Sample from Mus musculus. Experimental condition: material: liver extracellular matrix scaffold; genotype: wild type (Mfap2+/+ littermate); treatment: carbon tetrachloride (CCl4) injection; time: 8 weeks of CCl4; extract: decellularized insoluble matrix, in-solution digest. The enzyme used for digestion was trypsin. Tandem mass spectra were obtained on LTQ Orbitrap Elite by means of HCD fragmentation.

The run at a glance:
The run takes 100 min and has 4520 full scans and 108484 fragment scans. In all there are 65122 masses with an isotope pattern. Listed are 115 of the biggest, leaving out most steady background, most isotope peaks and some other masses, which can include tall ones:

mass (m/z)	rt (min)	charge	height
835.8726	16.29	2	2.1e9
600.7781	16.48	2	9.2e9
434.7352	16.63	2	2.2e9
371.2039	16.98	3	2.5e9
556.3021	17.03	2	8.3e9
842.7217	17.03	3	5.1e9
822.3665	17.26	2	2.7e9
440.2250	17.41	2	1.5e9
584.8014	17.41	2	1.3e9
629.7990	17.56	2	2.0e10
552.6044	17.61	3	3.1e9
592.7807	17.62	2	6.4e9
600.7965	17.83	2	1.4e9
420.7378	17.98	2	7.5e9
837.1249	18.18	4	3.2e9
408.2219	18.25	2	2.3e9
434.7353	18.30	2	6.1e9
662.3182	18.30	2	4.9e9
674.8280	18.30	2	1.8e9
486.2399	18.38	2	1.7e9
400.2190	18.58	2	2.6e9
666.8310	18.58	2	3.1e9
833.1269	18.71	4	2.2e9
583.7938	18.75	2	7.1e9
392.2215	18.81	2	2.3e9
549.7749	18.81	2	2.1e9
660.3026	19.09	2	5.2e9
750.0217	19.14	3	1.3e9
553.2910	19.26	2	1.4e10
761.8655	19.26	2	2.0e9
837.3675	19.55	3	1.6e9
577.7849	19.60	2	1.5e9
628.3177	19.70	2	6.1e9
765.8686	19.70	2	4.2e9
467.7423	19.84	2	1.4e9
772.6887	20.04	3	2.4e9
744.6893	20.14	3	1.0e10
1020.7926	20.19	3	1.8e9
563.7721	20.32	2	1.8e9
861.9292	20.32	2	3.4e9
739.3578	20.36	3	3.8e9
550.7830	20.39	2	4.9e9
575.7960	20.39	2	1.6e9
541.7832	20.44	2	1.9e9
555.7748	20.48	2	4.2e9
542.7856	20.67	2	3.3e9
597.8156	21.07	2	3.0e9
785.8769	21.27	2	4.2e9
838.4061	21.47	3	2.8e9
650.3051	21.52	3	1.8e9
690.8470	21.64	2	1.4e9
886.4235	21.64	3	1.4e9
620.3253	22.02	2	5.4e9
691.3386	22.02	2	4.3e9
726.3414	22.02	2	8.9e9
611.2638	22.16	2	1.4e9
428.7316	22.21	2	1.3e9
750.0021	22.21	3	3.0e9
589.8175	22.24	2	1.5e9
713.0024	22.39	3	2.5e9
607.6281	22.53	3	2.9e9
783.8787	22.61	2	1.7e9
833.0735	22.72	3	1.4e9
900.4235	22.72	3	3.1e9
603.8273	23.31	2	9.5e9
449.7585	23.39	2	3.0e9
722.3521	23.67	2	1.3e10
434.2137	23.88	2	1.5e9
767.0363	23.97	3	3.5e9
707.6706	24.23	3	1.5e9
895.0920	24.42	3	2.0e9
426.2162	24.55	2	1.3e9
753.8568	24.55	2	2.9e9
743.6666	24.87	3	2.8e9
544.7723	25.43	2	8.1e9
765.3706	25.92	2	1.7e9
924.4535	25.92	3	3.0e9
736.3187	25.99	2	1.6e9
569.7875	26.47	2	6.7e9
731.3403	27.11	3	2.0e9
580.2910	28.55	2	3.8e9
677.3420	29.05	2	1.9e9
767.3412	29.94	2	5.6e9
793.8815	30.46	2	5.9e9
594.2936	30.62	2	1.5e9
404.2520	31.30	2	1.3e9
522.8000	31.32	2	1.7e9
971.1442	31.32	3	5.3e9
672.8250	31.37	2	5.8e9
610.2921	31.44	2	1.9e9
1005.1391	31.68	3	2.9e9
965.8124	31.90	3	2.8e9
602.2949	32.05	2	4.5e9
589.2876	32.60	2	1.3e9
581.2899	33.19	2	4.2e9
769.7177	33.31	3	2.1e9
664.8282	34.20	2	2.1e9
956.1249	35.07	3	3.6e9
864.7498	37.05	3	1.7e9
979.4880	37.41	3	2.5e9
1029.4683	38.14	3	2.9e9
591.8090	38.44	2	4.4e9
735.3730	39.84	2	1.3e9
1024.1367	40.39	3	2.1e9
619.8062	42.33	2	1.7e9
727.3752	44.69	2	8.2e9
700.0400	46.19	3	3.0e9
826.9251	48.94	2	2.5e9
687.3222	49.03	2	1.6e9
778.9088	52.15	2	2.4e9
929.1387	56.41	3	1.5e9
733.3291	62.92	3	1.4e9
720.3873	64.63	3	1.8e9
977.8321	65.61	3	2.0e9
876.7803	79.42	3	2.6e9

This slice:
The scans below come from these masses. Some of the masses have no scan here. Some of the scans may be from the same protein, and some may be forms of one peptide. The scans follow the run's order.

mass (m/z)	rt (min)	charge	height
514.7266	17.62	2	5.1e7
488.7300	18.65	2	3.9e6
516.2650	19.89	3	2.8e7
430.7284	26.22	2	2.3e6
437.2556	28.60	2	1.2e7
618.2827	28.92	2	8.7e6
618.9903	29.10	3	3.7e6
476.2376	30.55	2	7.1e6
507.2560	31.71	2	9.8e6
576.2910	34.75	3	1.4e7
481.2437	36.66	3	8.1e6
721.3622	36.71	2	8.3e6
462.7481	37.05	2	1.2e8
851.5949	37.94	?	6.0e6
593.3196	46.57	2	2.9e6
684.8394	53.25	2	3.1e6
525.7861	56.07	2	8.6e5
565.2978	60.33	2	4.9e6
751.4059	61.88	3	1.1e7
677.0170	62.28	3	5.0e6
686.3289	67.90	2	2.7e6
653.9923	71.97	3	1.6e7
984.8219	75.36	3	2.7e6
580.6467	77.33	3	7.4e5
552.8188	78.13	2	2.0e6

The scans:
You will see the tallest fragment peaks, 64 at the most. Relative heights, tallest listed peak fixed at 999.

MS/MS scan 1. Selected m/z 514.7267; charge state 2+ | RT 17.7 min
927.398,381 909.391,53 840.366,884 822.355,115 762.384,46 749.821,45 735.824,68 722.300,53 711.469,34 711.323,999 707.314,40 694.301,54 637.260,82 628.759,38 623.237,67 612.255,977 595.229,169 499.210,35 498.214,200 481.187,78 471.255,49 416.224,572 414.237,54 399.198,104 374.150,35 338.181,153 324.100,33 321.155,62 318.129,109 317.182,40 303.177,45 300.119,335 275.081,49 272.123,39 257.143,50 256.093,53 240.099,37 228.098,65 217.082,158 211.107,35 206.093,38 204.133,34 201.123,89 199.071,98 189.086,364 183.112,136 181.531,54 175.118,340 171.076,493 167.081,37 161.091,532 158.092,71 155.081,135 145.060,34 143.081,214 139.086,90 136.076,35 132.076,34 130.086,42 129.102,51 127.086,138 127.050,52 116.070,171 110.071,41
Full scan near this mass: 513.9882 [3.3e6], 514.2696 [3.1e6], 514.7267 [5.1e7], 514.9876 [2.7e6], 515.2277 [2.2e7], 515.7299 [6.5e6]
Matches:
1. TSEVNC(cam)YR - 99%
Peak identities:
136.076: imm(Y)
158.092: y1-NH3
161.091: a2
171.076: b2-H2O
175.118: y1
189.086: b2
199.071: SE-H2O internal
217.082: SE internal
275.081: NC(cam) internal
300.119: b3-H2O
318.129: b3
321.155: y2-NH3
324.100: C(cam)Y internal
338.181: y2
374.150: VNC(cam) internal
481.187: y3-NH3
498.214: y3
595.229: y4-NH3
612.255: y4
694.301: y5-NH3
711.323: y5
822.355: y6-H2O
840.366: y6
909.391: y7-H2O
927.398: y7

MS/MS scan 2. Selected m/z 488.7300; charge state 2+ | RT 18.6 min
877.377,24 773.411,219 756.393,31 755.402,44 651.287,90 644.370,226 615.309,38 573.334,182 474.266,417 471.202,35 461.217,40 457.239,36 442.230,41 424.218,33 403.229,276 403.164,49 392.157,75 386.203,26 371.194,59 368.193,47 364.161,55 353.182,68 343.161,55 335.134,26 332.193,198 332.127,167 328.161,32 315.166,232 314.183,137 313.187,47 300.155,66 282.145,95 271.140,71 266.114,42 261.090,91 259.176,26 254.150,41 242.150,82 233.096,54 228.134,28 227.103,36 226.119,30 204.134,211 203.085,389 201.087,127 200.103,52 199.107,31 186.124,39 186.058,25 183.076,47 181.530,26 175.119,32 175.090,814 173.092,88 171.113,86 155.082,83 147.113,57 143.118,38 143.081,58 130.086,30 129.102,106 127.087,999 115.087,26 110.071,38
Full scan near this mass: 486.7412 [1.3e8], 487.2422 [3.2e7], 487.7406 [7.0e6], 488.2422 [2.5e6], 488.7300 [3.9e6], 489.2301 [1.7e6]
Matches:
1. VC(cam)ENAAQGK - 99%
Peak identities:
129.102: y1-H2O
130.086: y1-NH3
147.113: y1
186.124: y2-H2O
204.134: y2
271.140: AAQ internal
314.183: y3-H2O
315.166: y3-NH3
328.161: AAQG internal
332.193: y3
386.203: y4-NH3
403.229: y4
457.239: y5-NH3
474.266: y5
877.377: y8

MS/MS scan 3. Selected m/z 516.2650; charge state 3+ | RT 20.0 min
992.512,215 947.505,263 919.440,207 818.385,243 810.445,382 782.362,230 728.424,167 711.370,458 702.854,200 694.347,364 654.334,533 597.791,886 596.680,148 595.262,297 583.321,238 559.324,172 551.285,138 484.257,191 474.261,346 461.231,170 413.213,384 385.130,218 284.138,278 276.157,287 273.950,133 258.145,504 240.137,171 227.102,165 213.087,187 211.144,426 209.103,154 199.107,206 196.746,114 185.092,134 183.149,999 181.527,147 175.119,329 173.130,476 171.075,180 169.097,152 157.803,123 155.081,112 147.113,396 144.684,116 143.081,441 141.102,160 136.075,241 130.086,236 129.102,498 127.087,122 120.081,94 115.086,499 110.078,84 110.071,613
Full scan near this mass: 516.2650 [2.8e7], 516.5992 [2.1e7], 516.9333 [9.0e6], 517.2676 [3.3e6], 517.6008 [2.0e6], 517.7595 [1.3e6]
Matches:
1. AAPISC(cam)HVQVAHEK - 99%
Peak identities:
110.071: imm(H)
115.086: a2
129.102: y1-H2O
130.086: y1-NH3
141.102: AP-CO internal
143.081: b2
147.113: y1
169.097: AP internal
183.149: PI-CO internal
209.103: AH internal
211.144: PI internal
240.137: b3
258.145: y2-H2O
276.157: y2
385.130: SC(cam)H internal
413.213: y3
474.261: y8++
484.257: y4
583.321: y5
595.262: PISC(cam)H internal
597.791: y10++
654.334: y11++
694.347: y6-NH3
702.854: y12++
711.370: y6
810.445: y7
818.385: b8-H2O
947.505: y8

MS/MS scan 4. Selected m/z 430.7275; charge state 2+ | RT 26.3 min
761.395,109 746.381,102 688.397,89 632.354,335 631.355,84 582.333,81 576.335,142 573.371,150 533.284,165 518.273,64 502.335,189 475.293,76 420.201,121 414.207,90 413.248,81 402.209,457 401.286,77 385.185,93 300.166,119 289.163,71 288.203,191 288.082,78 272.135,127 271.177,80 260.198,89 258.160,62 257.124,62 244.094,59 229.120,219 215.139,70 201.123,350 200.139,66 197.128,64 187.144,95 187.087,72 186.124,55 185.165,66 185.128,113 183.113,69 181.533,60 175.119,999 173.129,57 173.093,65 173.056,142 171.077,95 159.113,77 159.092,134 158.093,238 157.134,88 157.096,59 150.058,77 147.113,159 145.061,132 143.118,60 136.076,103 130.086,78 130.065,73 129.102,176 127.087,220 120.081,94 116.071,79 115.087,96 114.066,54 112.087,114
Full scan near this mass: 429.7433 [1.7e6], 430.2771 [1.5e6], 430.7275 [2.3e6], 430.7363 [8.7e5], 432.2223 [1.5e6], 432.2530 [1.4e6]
Matches: no confident match

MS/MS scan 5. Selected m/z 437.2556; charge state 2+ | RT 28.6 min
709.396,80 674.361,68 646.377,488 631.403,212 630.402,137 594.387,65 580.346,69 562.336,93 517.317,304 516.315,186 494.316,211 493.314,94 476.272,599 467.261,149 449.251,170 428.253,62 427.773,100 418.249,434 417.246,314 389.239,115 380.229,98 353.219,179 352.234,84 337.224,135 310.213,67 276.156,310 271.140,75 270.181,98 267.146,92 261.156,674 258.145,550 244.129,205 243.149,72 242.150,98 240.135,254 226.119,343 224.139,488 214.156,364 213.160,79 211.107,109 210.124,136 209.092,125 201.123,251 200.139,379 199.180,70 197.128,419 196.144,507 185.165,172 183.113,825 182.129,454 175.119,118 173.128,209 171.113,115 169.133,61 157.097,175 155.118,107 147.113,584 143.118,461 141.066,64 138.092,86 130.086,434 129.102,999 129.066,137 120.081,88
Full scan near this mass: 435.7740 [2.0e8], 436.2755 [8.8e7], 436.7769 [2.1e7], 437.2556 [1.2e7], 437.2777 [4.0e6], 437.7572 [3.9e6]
Matches:
1. QVGISLEK - 99%
Peak identities:
129.102: y1-H2O
130.086: y1-NH3
147.113: y1
200.139: a2
210.124: b2-H2O
211.107: b2-NH3
258.145: y2-H2O
267.146: b3-H2O
270.181: VGI internal
276.156: y2
380.229: b4-H2O
389.239: y3
428.253: parent-H2O++
467.261: b5-H2O
476.272: y4
580.346: b6-H2O
646.377: y6

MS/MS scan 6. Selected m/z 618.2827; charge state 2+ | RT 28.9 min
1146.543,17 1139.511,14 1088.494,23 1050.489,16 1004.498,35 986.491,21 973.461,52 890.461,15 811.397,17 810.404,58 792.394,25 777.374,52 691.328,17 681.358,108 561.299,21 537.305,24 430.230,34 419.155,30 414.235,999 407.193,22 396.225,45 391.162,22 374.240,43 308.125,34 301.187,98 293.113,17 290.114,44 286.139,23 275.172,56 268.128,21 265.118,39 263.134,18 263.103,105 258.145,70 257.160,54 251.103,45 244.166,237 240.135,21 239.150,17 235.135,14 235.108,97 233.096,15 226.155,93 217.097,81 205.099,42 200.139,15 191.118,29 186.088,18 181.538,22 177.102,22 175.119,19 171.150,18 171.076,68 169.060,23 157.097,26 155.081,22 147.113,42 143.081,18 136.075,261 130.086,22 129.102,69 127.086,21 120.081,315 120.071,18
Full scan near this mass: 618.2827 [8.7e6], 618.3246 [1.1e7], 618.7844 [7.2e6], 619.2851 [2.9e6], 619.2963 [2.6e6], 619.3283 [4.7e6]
Matches:
1. FDYEGSYVQK - 99%
Peak identities:
120.081: imm(F)
129.102: y1-H2O
130.086: y1-NH3
136.075: imm(Y)
147.113: y1
235.108: a2
257.160: y2-H2O
258.145: y2-NH3
263.103: b2
275.172: y2
290.114: GSY-H2O internal
308.125: GSY internal
374.240: y3
407.193: GSYV internal
537.305: y4
681.358: y6
792.394: y7-H2O
810.404: y7
973.461: y8
1088.494: y9

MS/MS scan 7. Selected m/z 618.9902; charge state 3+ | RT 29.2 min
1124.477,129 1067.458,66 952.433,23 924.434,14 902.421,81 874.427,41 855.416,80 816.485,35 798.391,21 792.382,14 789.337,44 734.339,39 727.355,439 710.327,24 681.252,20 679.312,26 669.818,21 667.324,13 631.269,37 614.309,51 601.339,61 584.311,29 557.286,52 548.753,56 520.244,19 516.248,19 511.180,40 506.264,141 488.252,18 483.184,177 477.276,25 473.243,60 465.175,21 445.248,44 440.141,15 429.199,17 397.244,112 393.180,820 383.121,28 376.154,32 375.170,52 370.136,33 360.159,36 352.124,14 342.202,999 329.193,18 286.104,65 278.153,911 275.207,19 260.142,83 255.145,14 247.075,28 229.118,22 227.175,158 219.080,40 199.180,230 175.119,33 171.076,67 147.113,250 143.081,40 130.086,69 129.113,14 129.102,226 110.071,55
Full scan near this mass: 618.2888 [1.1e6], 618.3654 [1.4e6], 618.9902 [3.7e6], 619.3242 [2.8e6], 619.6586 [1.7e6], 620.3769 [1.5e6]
Matches:
1. ERTEDSALHGIEELKK - 90%
Peak identities:
110.071: imm(H)
129.102: y1-H2O
129.113: imm(R)
130.086: y1-NH3
147.113: y1
275.207: y2
477.276: y8++
520.244: b9++
548.753: b10++
631.269: b5
669.818: b12++
734.339: b13++
789.337: b7
816.485: y7
874.427: a8
902.421: b8

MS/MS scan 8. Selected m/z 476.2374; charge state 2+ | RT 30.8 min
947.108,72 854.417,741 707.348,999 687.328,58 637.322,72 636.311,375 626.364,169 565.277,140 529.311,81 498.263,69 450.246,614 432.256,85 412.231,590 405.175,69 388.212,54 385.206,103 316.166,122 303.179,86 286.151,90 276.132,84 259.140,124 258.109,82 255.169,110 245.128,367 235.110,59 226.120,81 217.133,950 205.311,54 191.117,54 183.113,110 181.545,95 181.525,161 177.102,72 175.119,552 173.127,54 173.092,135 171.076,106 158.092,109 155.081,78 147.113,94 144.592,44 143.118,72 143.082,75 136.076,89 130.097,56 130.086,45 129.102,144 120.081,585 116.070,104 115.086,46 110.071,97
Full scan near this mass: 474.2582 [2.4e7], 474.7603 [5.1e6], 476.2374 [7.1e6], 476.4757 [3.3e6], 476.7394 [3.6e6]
Matches:
1. PFAADFQR - 99%
Peak identities:
115.086: AA-CO internal
120.081: imm(F)
143.082: AA internal
158.092: y1-NH3
175.119: y1
217.133: a2
245.128: b2
258.109: AAD internal
276.132: FQ internal
286.151: y2-NH3
303.179: y2
316.166: b3
405.175: FAAD internal
450.246: y3
565.277: y4
636.311: y5
707.348: y6
854.417: y7

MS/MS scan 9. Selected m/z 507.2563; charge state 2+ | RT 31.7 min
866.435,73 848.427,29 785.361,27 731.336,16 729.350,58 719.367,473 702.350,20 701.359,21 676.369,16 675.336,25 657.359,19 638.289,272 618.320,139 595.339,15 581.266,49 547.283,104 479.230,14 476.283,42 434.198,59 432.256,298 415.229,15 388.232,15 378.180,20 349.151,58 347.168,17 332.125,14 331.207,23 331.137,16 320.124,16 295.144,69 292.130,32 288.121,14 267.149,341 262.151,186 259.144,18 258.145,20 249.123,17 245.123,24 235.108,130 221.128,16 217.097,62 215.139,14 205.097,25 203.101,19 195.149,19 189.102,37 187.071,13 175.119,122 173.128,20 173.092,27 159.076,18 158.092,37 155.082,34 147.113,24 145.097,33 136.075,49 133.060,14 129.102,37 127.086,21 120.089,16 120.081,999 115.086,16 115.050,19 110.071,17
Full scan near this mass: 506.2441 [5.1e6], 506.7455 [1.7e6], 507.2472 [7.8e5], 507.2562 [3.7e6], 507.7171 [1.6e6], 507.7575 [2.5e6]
Matches:
1. FFTADTGVR - 99%
Peak identities:
120.081: imm(F)
145.097: TA-CO internal
155.082: TA-H2O internal
158.092: y1-NH3
159.076: TG internal
173.092: TA internal
175.119: y1
187.071: AD internal
221.128: FT-CO internal
249.123: FT internal
258.145: TGV internal
267.149: a2
288.121: TAD internal
295.144: b2
331.207: y3
378.180: b3-H2O
415.229: y4-NH3
432.256: y4
547.283: y5
618.320: y6
701.359: y7-H2O
719.367: y7
848.427: y8-H2O
866.435: y8

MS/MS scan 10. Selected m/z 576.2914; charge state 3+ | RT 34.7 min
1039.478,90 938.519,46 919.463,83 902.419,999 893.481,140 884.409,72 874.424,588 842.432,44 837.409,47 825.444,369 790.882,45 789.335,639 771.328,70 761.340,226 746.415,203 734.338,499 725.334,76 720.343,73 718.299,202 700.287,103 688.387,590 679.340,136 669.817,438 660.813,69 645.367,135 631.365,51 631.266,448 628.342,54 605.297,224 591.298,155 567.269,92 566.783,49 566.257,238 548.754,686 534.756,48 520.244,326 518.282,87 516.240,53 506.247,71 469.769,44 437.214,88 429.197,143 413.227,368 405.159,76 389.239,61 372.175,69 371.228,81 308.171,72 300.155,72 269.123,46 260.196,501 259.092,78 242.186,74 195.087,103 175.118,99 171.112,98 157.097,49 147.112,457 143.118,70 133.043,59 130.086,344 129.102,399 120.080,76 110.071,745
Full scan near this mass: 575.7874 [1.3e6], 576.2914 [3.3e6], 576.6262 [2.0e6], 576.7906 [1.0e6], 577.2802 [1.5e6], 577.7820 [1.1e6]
Relative to scan 7, this peptide measures about 128.10 Da lighter. Shared peaks include scan 7's b5, b7, b8, b9++, b10++, b12++, b13++ and y1. Moved by the same mass, divided by the ion's charge: scan 7's y7 to 688.387 (y6 here), y8++ to 413.227 (y7++ here).
Matches:
1. ERTEDSALHGIEELK - 99%
Peak identities:
110.071: imm(H)
129.102: y1-H2O
130.086: y1-NH3
143.118: GI-CO internal
147.112: y1
171.112: GI internal
195.087: HG internal
242.186: y2-H2O
259.092: EE internal
260.196: y2
269.123: b2-NH3
300.155: GIE internal
308.171: LHG internal
371.228: y3-H2O
372.175: IEE internal
389.239: y3
413.227: y7++
429.197: GIEE internal
437.214: HGIE internal
469.769: y8++
516.240: b4
518.282: y4
520.244: b9++
548.754: b10++
605.297: b11++
631.266: b5
631.365: y5
660.813: b12-H2O++
669.817: b12++
688.387: y6
700.287: b6-H2O
718.299: b6
725.334: b13-H2O++
734.338: b13++
761.340: a7
771.328: b7-H2O
789.335: b7
790.882: b14++
825.444: y7
874.424: a8
884.409: b8-H2O
902.419: b8
1039.478: b9
Looks chimeric with: C(cam)PFTGNVSIR (2+), giving y1 175.118, b3 405.159, y6 645.367, y7 746.415, y8 893.481

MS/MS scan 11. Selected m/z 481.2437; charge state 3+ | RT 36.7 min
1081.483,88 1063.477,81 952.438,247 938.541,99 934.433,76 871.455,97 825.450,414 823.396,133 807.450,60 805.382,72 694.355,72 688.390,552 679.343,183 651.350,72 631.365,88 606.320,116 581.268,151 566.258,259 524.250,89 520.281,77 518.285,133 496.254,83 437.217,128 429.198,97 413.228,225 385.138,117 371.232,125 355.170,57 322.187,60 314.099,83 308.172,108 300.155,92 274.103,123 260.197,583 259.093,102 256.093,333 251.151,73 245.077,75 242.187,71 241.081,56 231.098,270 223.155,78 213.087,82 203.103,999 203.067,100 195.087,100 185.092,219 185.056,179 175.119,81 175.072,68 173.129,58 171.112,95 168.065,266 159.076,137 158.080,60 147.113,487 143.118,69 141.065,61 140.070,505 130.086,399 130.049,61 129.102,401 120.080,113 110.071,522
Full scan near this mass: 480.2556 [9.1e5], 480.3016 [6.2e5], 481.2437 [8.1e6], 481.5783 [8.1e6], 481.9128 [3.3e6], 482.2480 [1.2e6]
Against scan 10, the neutral mass is about 285.14 Da lighter. Recurring here: scan 10's y1, y2, y4, y5, y6, y7 and y7++. Shifted by that mass: scan 10's b4 to 231.098 (b2 here).
Matches:
1. TEDSALHGIEELK - 99%
Peak identities:
110.071: imm(H)
129.102: y1-H2O
130.086: y1-NH3
141.065: SA-H2O internal
143.118: GI-CO internal
147.113: y1
159.076: SA internal
171.112: GI internal
175.072: DS-CO internal
185.056: DS-H2O internal
195.087: HG internal
203.067: DS internal
203.103: a2
213.087: b2-H2O
223.155: LH-CO internal
231.098: b2
241.081: EE-H2O internal
242.187: y2-H2O
245.077: ED internal
251.151: LH internal
256.093: DSA-H2O internal
259.093: EE internal
260.197: y2
274.103: DSA internal
300.155: GIE internal
308.172: LHG internal
322.187: ALH internal
371.232: y3-H2O
413.228: y7++
429.198: GIEE internal
437.217: HGIE internal
518.285: y4
606.320: y11++
631.365: y5
688.390: y6
807.450: y7-H2O
825.450: y7
938.541: y8

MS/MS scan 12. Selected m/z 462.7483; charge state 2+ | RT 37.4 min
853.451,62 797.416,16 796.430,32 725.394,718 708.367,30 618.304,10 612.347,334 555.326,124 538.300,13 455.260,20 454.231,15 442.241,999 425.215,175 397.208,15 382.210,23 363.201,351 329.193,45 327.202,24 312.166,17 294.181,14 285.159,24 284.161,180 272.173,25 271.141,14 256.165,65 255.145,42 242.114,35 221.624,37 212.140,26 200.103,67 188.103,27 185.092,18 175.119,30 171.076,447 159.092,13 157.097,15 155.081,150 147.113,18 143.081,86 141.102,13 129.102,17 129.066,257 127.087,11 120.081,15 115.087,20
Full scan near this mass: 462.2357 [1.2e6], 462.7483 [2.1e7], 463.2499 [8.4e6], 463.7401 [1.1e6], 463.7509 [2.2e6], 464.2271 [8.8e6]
Matches:
1. AAGPATSPPR - 95%
Peak identities:
115.087: a2
143.081: b2
175.119: y1
200.103: b3
255.145: y2-NH3
272.173: y2
363.201: y7++
454.231: parent-NH3++
708.367: y7-NH3
725.394: y7
853.451: y9

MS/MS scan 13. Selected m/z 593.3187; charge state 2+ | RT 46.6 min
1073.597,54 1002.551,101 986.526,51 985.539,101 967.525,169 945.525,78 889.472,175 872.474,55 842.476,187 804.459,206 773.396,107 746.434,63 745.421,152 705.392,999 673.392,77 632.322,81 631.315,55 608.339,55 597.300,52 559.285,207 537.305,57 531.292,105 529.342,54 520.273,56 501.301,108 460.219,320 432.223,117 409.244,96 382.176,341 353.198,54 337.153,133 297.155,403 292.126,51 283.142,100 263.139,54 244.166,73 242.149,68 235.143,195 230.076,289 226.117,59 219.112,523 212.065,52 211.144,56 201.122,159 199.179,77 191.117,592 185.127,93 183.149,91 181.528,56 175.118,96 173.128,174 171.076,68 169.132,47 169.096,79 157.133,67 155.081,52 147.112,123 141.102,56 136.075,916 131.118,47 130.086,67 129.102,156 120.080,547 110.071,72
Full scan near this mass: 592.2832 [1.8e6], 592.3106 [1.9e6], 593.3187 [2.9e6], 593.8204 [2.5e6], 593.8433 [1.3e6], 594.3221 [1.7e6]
Matches:
1. AFYVPAQYVK - 99%
Peak identities:
120.080: imm(F)
129.102: y1-H2O
130.086: y1-NH3
136.075: imm(Y)
141.102: PA-CO internal
147.112: y1
169.096: PA internal
191.117: a2
219.112: b2
235.143: YV-CO internal
263.139: YV internal
292.126: QY internal
297.155: PAQ internal
353.198: y6++
382.176: b3
409.244: y3
460.219: PAQY internal
520.273: y4-NH3
537.305: y4
559.285: PAQYV internal
608.339: y5
705.392: y6
804.459: y7
967.525: y8

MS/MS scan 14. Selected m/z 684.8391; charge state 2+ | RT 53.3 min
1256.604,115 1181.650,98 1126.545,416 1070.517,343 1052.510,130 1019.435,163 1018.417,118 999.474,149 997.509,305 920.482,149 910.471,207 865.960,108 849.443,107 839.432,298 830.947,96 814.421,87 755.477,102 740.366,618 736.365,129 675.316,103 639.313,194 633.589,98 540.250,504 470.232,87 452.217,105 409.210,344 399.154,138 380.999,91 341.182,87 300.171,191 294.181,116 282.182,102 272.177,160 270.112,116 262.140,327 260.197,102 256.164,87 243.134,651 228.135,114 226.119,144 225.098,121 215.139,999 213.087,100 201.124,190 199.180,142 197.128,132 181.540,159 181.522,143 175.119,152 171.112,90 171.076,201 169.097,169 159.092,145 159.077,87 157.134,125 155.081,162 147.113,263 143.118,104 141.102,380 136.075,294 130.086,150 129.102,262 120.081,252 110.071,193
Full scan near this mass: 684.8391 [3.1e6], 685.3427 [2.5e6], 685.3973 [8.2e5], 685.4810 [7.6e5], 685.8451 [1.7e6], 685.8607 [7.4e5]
Matches:
1. LEESAVTVMFDK - 99%
Peak identities:
120.081: imm(F)
129.102: y1-H2O
130.086: y1-NH3
143.118: AV-CO internal
147.113: y1
159.077: SA internal
171.112: AV internal
201.124: VT internal
215.139: a2
243.134: b2
262.140: y2
409.210: y3
540.250: y4
639.313: y5
740.366: y6
839.432: y7
910.471: y8
997.509: y9
1126.545: y10

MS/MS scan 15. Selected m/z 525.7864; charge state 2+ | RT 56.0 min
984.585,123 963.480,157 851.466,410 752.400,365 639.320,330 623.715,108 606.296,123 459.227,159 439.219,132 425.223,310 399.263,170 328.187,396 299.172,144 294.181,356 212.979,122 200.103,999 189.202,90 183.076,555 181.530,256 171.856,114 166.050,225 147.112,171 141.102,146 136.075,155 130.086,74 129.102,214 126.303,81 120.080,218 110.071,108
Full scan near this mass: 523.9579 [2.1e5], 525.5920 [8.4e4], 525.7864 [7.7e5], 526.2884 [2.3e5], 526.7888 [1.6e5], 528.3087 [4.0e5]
Matches:
1. AQVLDVMFK - 99%
Peak identities:
120.080: imm(F)
129.102: y1-H2O
130.086: y1-NH3
147.112: y1
183.076: b2-NH3
200.103: b2
294.181: y2
299.172: b3
328.187: VLD internal
425.223: y3
459.227: LDVM internal
639.320: y5
752.400: y6
851.466: y7

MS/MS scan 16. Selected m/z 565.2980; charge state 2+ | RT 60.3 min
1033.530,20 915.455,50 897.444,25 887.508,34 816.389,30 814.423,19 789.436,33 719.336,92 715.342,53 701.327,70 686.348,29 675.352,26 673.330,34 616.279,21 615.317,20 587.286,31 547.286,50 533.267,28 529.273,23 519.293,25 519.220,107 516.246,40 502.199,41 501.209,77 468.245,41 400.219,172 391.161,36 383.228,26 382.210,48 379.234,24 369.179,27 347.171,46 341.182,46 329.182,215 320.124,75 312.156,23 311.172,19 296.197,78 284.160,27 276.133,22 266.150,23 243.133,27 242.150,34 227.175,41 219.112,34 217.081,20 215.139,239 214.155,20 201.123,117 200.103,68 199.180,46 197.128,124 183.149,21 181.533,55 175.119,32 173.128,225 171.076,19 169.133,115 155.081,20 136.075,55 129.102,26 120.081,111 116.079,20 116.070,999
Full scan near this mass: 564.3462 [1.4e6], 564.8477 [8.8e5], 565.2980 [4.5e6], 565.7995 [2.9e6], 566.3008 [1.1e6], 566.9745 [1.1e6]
Matches:
1. SIQAFGDPVVP - 99%
Peak identities:
116.070: y1
120.081: imm(F)
173.128: a2
197.128: y2-H2O
200.103: QA internal
201.123: b2
214.155: IQ-CO internal
215.139: y2
219.112: AF internal
242.150: IQ internal
276.133: AFG internal
296.197: y3-H2O
311.172: b3-H2O
312.156: b3-NH3
320.124: FGD internal
329.182: b3
347.171: QAF internal
369.179: GDPV internal
382.210: b4-H2O
391.161: AFGD internal
400.219: b4
519.293: a5
529.273: b5-H2O
547.286: b5
587.286: b6-NH3
701.327: b7-H2O
719.336: b7
816.389: b8
897.444: b9-H2O
915.455: b9

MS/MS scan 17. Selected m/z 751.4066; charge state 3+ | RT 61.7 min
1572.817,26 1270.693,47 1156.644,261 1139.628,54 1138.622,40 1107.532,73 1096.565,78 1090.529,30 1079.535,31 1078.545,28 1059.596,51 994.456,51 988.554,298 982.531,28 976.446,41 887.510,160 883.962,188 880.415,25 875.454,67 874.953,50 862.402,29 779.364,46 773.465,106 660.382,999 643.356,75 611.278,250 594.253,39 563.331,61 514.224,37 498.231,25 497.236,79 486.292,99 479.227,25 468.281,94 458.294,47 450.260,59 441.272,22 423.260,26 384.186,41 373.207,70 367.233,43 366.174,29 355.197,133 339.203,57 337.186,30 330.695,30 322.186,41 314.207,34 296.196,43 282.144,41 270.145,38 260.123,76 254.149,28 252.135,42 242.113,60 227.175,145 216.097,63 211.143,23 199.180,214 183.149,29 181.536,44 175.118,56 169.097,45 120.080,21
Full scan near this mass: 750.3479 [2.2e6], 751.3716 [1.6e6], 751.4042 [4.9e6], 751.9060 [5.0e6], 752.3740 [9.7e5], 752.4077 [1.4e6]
Matches:
1. LLSATPPSSQNPATNIPLQFR - 99%
Peak identities:
120.080: imm(F)
169.097: PA internal
175.118: y1
183.149: IP-CO internal
199.180: a2
211.143: IP internal
216.097: SQ internal
227.175: b2
242.113: SAT-H2O internal
252.135: ATP-H2O internal
260.123: SAT internal
270.145: ATP internal
282.144: PPS internal
296.196: b3-H2O
314.207: b3
322.186: y2
330.695: y5++
339.203: PLQ internal
367.233: b4-H2O
373.207: LSAT internal
384.186: NPAT internal
458.294: a5
468.281: b5-H2O
486.292: b5
497.236: PPSSQ internal
514.224: PSSQN internal
563.331: y4
611.278: PPSSQN internal
643.356: y5-NH3
660.382: y5
773.465: y6
874.953: y16-H2O++
875.454: y16-NH3++
883.962: y16++
887.510: y7
982.531: b10
988.554: y8
1059.596: y9
1078.545: b11-H2O
1079.535: b11-NH3
1096.565: b11
1139.628: y10-NH3
1156.644: y10
1270.693: y11
1572.817: y14

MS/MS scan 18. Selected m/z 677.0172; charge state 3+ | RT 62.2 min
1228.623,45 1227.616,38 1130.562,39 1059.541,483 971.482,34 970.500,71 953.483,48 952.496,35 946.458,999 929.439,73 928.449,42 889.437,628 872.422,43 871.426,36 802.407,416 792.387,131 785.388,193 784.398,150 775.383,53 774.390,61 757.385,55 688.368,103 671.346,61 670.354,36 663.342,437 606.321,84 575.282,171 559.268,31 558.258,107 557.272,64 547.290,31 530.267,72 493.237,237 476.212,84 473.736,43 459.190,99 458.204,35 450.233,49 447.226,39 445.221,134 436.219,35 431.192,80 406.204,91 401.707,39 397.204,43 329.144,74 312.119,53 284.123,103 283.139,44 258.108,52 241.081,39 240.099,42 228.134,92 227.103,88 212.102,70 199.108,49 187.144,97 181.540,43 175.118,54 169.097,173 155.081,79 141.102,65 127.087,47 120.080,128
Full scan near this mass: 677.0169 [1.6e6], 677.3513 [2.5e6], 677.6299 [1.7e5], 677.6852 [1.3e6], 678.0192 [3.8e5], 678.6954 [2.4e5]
Matches:
1. QEAFVLNPAIGPEGLSGSSR - 99%
Peak identities:
120.080: imm(F)
127.087: GP-CO internal
141.102: PA-CO internal
155.081: GP internal
169.097: PA internal
175.118: y1
199.108: PE-CO internal
212.102: NP internal
227.103: PE internal
228.134: LN internal
240.099: b2-H2O
241.081: b2-NH3
258.108: b2
283.139: NPA internal
284.123: GPE internal
312.119: b3-NH3
329.144: b3
397.204: IGPE internal
406.204: y4
436.219: y9-H2O++
445.221: y9++
447.226: EAFV internal
458.204: b4-H2O
459.190: b4-NH3
473.736: y10++
476.212: b4
493.237: y5
547.290: a5
557.272: b5-H2O
558.258: b5-NH3
575.282: b5
606.321: y6
663.342: y7
670.354: b6-H2O
671.346: y14++
688.368: b6
784.398: b7-H2O
785.388: b7-NH3
792.387: y8
802.407: b7
871.426: y9-H2O
889.437: y9
928.449: y10-H2O
929.439: y10-NH3
946.458: y10
952.496: b9-H2O
970.500: b9
1059.541: y11

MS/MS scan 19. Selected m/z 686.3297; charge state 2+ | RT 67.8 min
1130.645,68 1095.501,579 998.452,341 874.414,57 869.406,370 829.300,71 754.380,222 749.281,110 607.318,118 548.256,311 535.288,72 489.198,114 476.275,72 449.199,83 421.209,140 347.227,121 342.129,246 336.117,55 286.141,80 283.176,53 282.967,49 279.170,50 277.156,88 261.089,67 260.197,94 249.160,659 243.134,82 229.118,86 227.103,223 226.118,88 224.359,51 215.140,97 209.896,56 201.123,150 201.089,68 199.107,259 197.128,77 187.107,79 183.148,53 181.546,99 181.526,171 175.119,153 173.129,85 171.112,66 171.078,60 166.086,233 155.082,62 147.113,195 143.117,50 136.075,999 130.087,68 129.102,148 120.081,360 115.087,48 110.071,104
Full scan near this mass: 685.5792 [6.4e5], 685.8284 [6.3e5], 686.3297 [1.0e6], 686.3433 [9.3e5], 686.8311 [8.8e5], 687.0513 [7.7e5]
Matches:
1. YLPEDFMESLK - 99%
Peak identities:
120.081: imm(F)
129.102: y1-H2O
130.087: y1-NH3
136.075: imm(Y)
147.113: y1
173.129: SL-CO internal
199.107: PE-CO internal
201.123: SL internal
227.103: PE internal
249.160: a2
260.197: y2
261.089: ME internal
277.156: b2
342.129: PED internal
347.227: y3
476.275: y4
489.198: PEDF internal
548.256: y9++
607.318: y5
749.281: PEDFME internal
754.380: y6
869.406: y7
998.452: y8
1095.501: y9

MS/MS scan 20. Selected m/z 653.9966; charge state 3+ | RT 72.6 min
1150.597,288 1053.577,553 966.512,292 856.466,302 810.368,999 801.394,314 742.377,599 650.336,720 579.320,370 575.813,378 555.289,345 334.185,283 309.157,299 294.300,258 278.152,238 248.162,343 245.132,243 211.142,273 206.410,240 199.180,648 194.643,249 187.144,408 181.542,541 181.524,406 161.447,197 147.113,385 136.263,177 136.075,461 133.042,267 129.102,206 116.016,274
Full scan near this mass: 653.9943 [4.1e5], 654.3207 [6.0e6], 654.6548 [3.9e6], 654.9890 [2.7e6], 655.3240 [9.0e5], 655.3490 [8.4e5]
Matches:
1. LPMPPNC(cam)PPTLYSLMTK - 99%
Peak identities:
129.102: y1-H2O
133.042: imm(C(cam))
136.075: imm(Y)
147.113: y1
211.142: b2
245.132: LM internal
248.162: y2
309.157: PPN internal
575.813: y10++
579.320: y5
650.336: b6
742.377: y6
801.394: y14-NH3++
810.368: b7
1053.577: y9
1150.597: y10

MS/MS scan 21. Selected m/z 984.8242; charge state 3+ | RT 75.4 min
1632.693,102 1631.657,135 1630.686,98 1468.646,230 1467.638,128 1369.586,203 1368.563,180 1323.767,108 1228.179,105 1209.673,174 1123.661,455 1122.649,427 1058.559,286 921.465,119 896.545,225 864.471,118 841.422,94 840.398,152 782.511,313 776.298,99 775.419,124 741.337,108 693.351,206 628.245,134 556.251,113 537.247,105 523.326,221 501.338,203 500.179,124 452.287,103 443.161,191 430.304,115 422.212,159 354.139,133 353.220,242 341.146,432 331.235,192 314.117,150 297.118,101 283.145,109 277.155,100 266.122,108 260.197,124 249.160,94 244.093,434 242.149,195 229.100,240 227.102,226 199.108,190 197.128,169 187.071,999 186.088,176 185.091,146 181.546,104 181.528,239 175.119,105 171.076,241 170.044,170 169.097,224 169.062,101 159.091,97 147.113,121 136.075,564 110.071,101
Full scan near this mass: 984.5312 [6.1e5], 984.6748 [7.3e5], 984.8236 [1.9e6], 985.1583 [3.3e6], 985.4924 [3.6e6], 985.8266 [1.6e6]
Matches:
1. C(pyrocam)IGEGQFGDVHQGVYLSPENPALAVAIK - 70%
Peak identities:
110.071: imm(H)
136.075: imm(Y)
147.113: y1
229.100: a2
242.149: AVA internal
244.093: GEG internal
260.197: y2
314.117: b3
331.235: y3
341.146: PEN internal
353.220: PALA internal
422.212: VHQG internal
430.304: y4
443.161: b4
452.287: PALAV internal
500.179: b5
501.338: y5
523.326: PALAVA internal
628.245: b6
782.511: y8
896.545: y9
1122.649: y11
1123.661: y11 M+1
1209.673: y12
1368.563: b13
1467.638: b14
1630.686: b15

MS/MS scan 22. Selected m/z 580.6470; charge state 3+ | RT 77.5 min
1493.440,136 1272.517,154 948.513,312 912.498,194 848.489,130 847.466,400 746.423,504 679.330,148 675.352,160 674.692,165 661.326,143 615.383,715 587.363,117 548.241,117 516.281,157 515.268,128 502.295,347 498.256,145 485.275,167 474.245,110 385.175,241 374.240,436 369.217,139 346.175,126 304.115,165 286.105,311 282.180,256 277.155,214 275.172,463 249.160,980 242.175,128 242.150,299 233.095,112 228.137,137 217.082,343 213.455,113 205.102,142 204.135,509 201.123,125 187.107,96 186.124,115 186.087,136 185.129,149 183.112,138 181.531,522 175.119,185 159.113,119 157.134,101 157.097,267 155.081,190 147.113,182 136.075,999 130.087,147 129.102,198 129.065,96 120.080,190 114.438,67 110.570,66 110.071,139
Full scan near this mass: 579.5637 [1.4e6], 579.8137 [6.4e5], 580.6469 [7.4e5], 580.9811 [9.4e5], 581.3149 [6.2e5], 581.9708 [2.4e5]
Matches:
1. LYSESVLTTMLQVAGK - 99%
Peak identities:
129.065: AG internal
129.102: y1-H2O
130.087: y1-NH3
136.075: imm(Y)
147.113: y1
186.124: y2-H2O
187.107: y2-NH3
204.135: y2
205.102: TM-CO internal
217.082: SE internal
228.137: QV internal
233.095: TM internal
242.150: LQ internal
249.160: a2
275.172: y3
277.155: b2
286.105: SES-H2O internal
304.115: SES internal
346.175: b3-H2O
374.240: y4
485.275: y5-NH3
502.295: y5
615.383: y6
679.330: b6
746.423: y7
847.466: y8
948.513: y9

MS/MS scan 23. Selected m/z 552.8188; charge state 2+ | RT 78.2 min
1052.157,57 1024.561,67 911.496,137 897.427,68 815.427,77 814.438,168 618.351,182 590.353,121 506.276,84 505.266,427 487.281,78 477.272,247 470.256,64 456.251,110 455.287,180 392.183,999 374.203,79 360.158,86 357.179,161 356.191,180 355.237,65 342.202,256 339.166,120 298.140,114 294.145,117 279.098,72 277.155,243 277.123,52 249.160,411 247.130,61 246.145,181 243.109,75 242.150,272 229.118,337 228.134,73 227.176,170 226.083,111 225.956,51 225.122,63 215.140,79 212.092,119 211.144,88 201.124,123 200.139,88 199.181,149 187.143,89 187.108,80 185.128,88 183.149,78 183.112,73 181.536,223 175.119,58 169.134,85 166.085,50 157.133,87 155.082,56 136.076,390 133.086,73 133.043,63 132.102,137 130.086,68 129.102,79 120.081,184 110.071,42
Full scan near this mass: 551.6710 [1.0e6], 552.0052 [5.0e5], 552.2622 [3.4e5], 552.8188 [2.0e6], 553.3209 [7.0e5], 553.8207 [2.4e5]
Matches:
1. LYDIILQNL - 99%
Peak identities:
132.102: y1
136.076: imm(Y)
199.181: II-CO internal
227.176: II internal
228.134: y2-H2O
229.118: y2-NH3
242.150: LQ internal
243.109: QN internal
246.145: y2
249.160: a2
277.155: b2
279.098: YD internal
342.202: DII internal
355.237: ILQ internal
356.191: y3-H2O
357.179: y3-NH3
374.203: y3
392.183: b3
455.287: DIIL internal
470.256: y4-NH3
477.272: a4
487.281: y4
505.266: b4
590.353: a5
618.351: b5

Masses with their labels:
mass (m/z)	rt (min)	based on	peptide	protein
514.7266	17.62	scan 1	TSEVNC(cam)YR	Cnbp
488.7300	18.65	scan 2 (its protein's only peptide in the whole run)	VC(cam)ENAAQGK	Cdh5 (rests on one peptide)
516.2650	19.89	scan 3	AAPISC(cam)HVQVAHEK	Gckr
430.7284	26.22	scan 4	unassigned	-
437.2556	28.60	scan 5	QVGISLEK	Gckr
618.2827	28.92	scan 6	FDYEGSYVQK	Gckr
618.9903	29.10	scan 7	ERTEDSALHGIEELKK	Gckr
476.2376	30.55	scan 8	PFAADFQR	Gbe1
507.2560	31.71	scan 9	FFTADTGVR	Coch
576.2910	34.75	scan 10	ERTEDSALHGIEELK	Gckr
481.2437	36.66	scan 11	TEDSALHGIEELK	Gckr
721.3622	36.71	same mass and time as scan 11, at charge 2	TEDSALHGIEELK	Gckr
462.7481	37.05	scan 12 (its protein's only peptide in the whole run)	AAGPATSPPR	Inpp5j (rests on one peptide)
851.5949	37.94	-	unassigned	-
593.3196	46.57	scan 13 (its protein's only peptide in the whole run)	AFYVPAQYVK	Arhgap12 (rests on one peptide)
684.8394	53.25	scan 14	LEESAVTVMFDK	Mat2b
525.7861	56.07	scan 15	AQVLDVMFK	Lbp
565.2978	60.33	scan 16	SIQAFGDPVVP	Gckr
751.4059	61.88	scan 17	LLSATPPSSQNPATNIPLQFR	Ngp
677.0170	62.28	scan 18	QEAFVLNPAIGPEGLSGSSR	Gckr
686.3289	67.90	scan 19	YLPEDFMESLK	Ptk2b
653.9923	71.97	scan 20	LPMPPNC(cam)PPTLYSLMTK	Ptk2
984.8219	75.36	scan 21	C(pyrocam)IGEGQFGDVHQGVYLSPENPALAVAIK (uncertain)	Ptk2, if the peptide is right
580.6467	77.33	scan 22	LYSESVLTTMLQVAGK	Gckr
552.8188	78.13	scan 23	LYDIILQNL	Srp68

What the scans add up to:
- Scans 3, 5, 6, 7, 10, 11, 16, 18 and 22: 9 peptides of Glucokinase regulatory protein (Gckr, Q91X44). These scans cover residues 74-89, 150-165, 240-259, 319-326, 466-475, 554-567 and 613-623 of its 623 residues.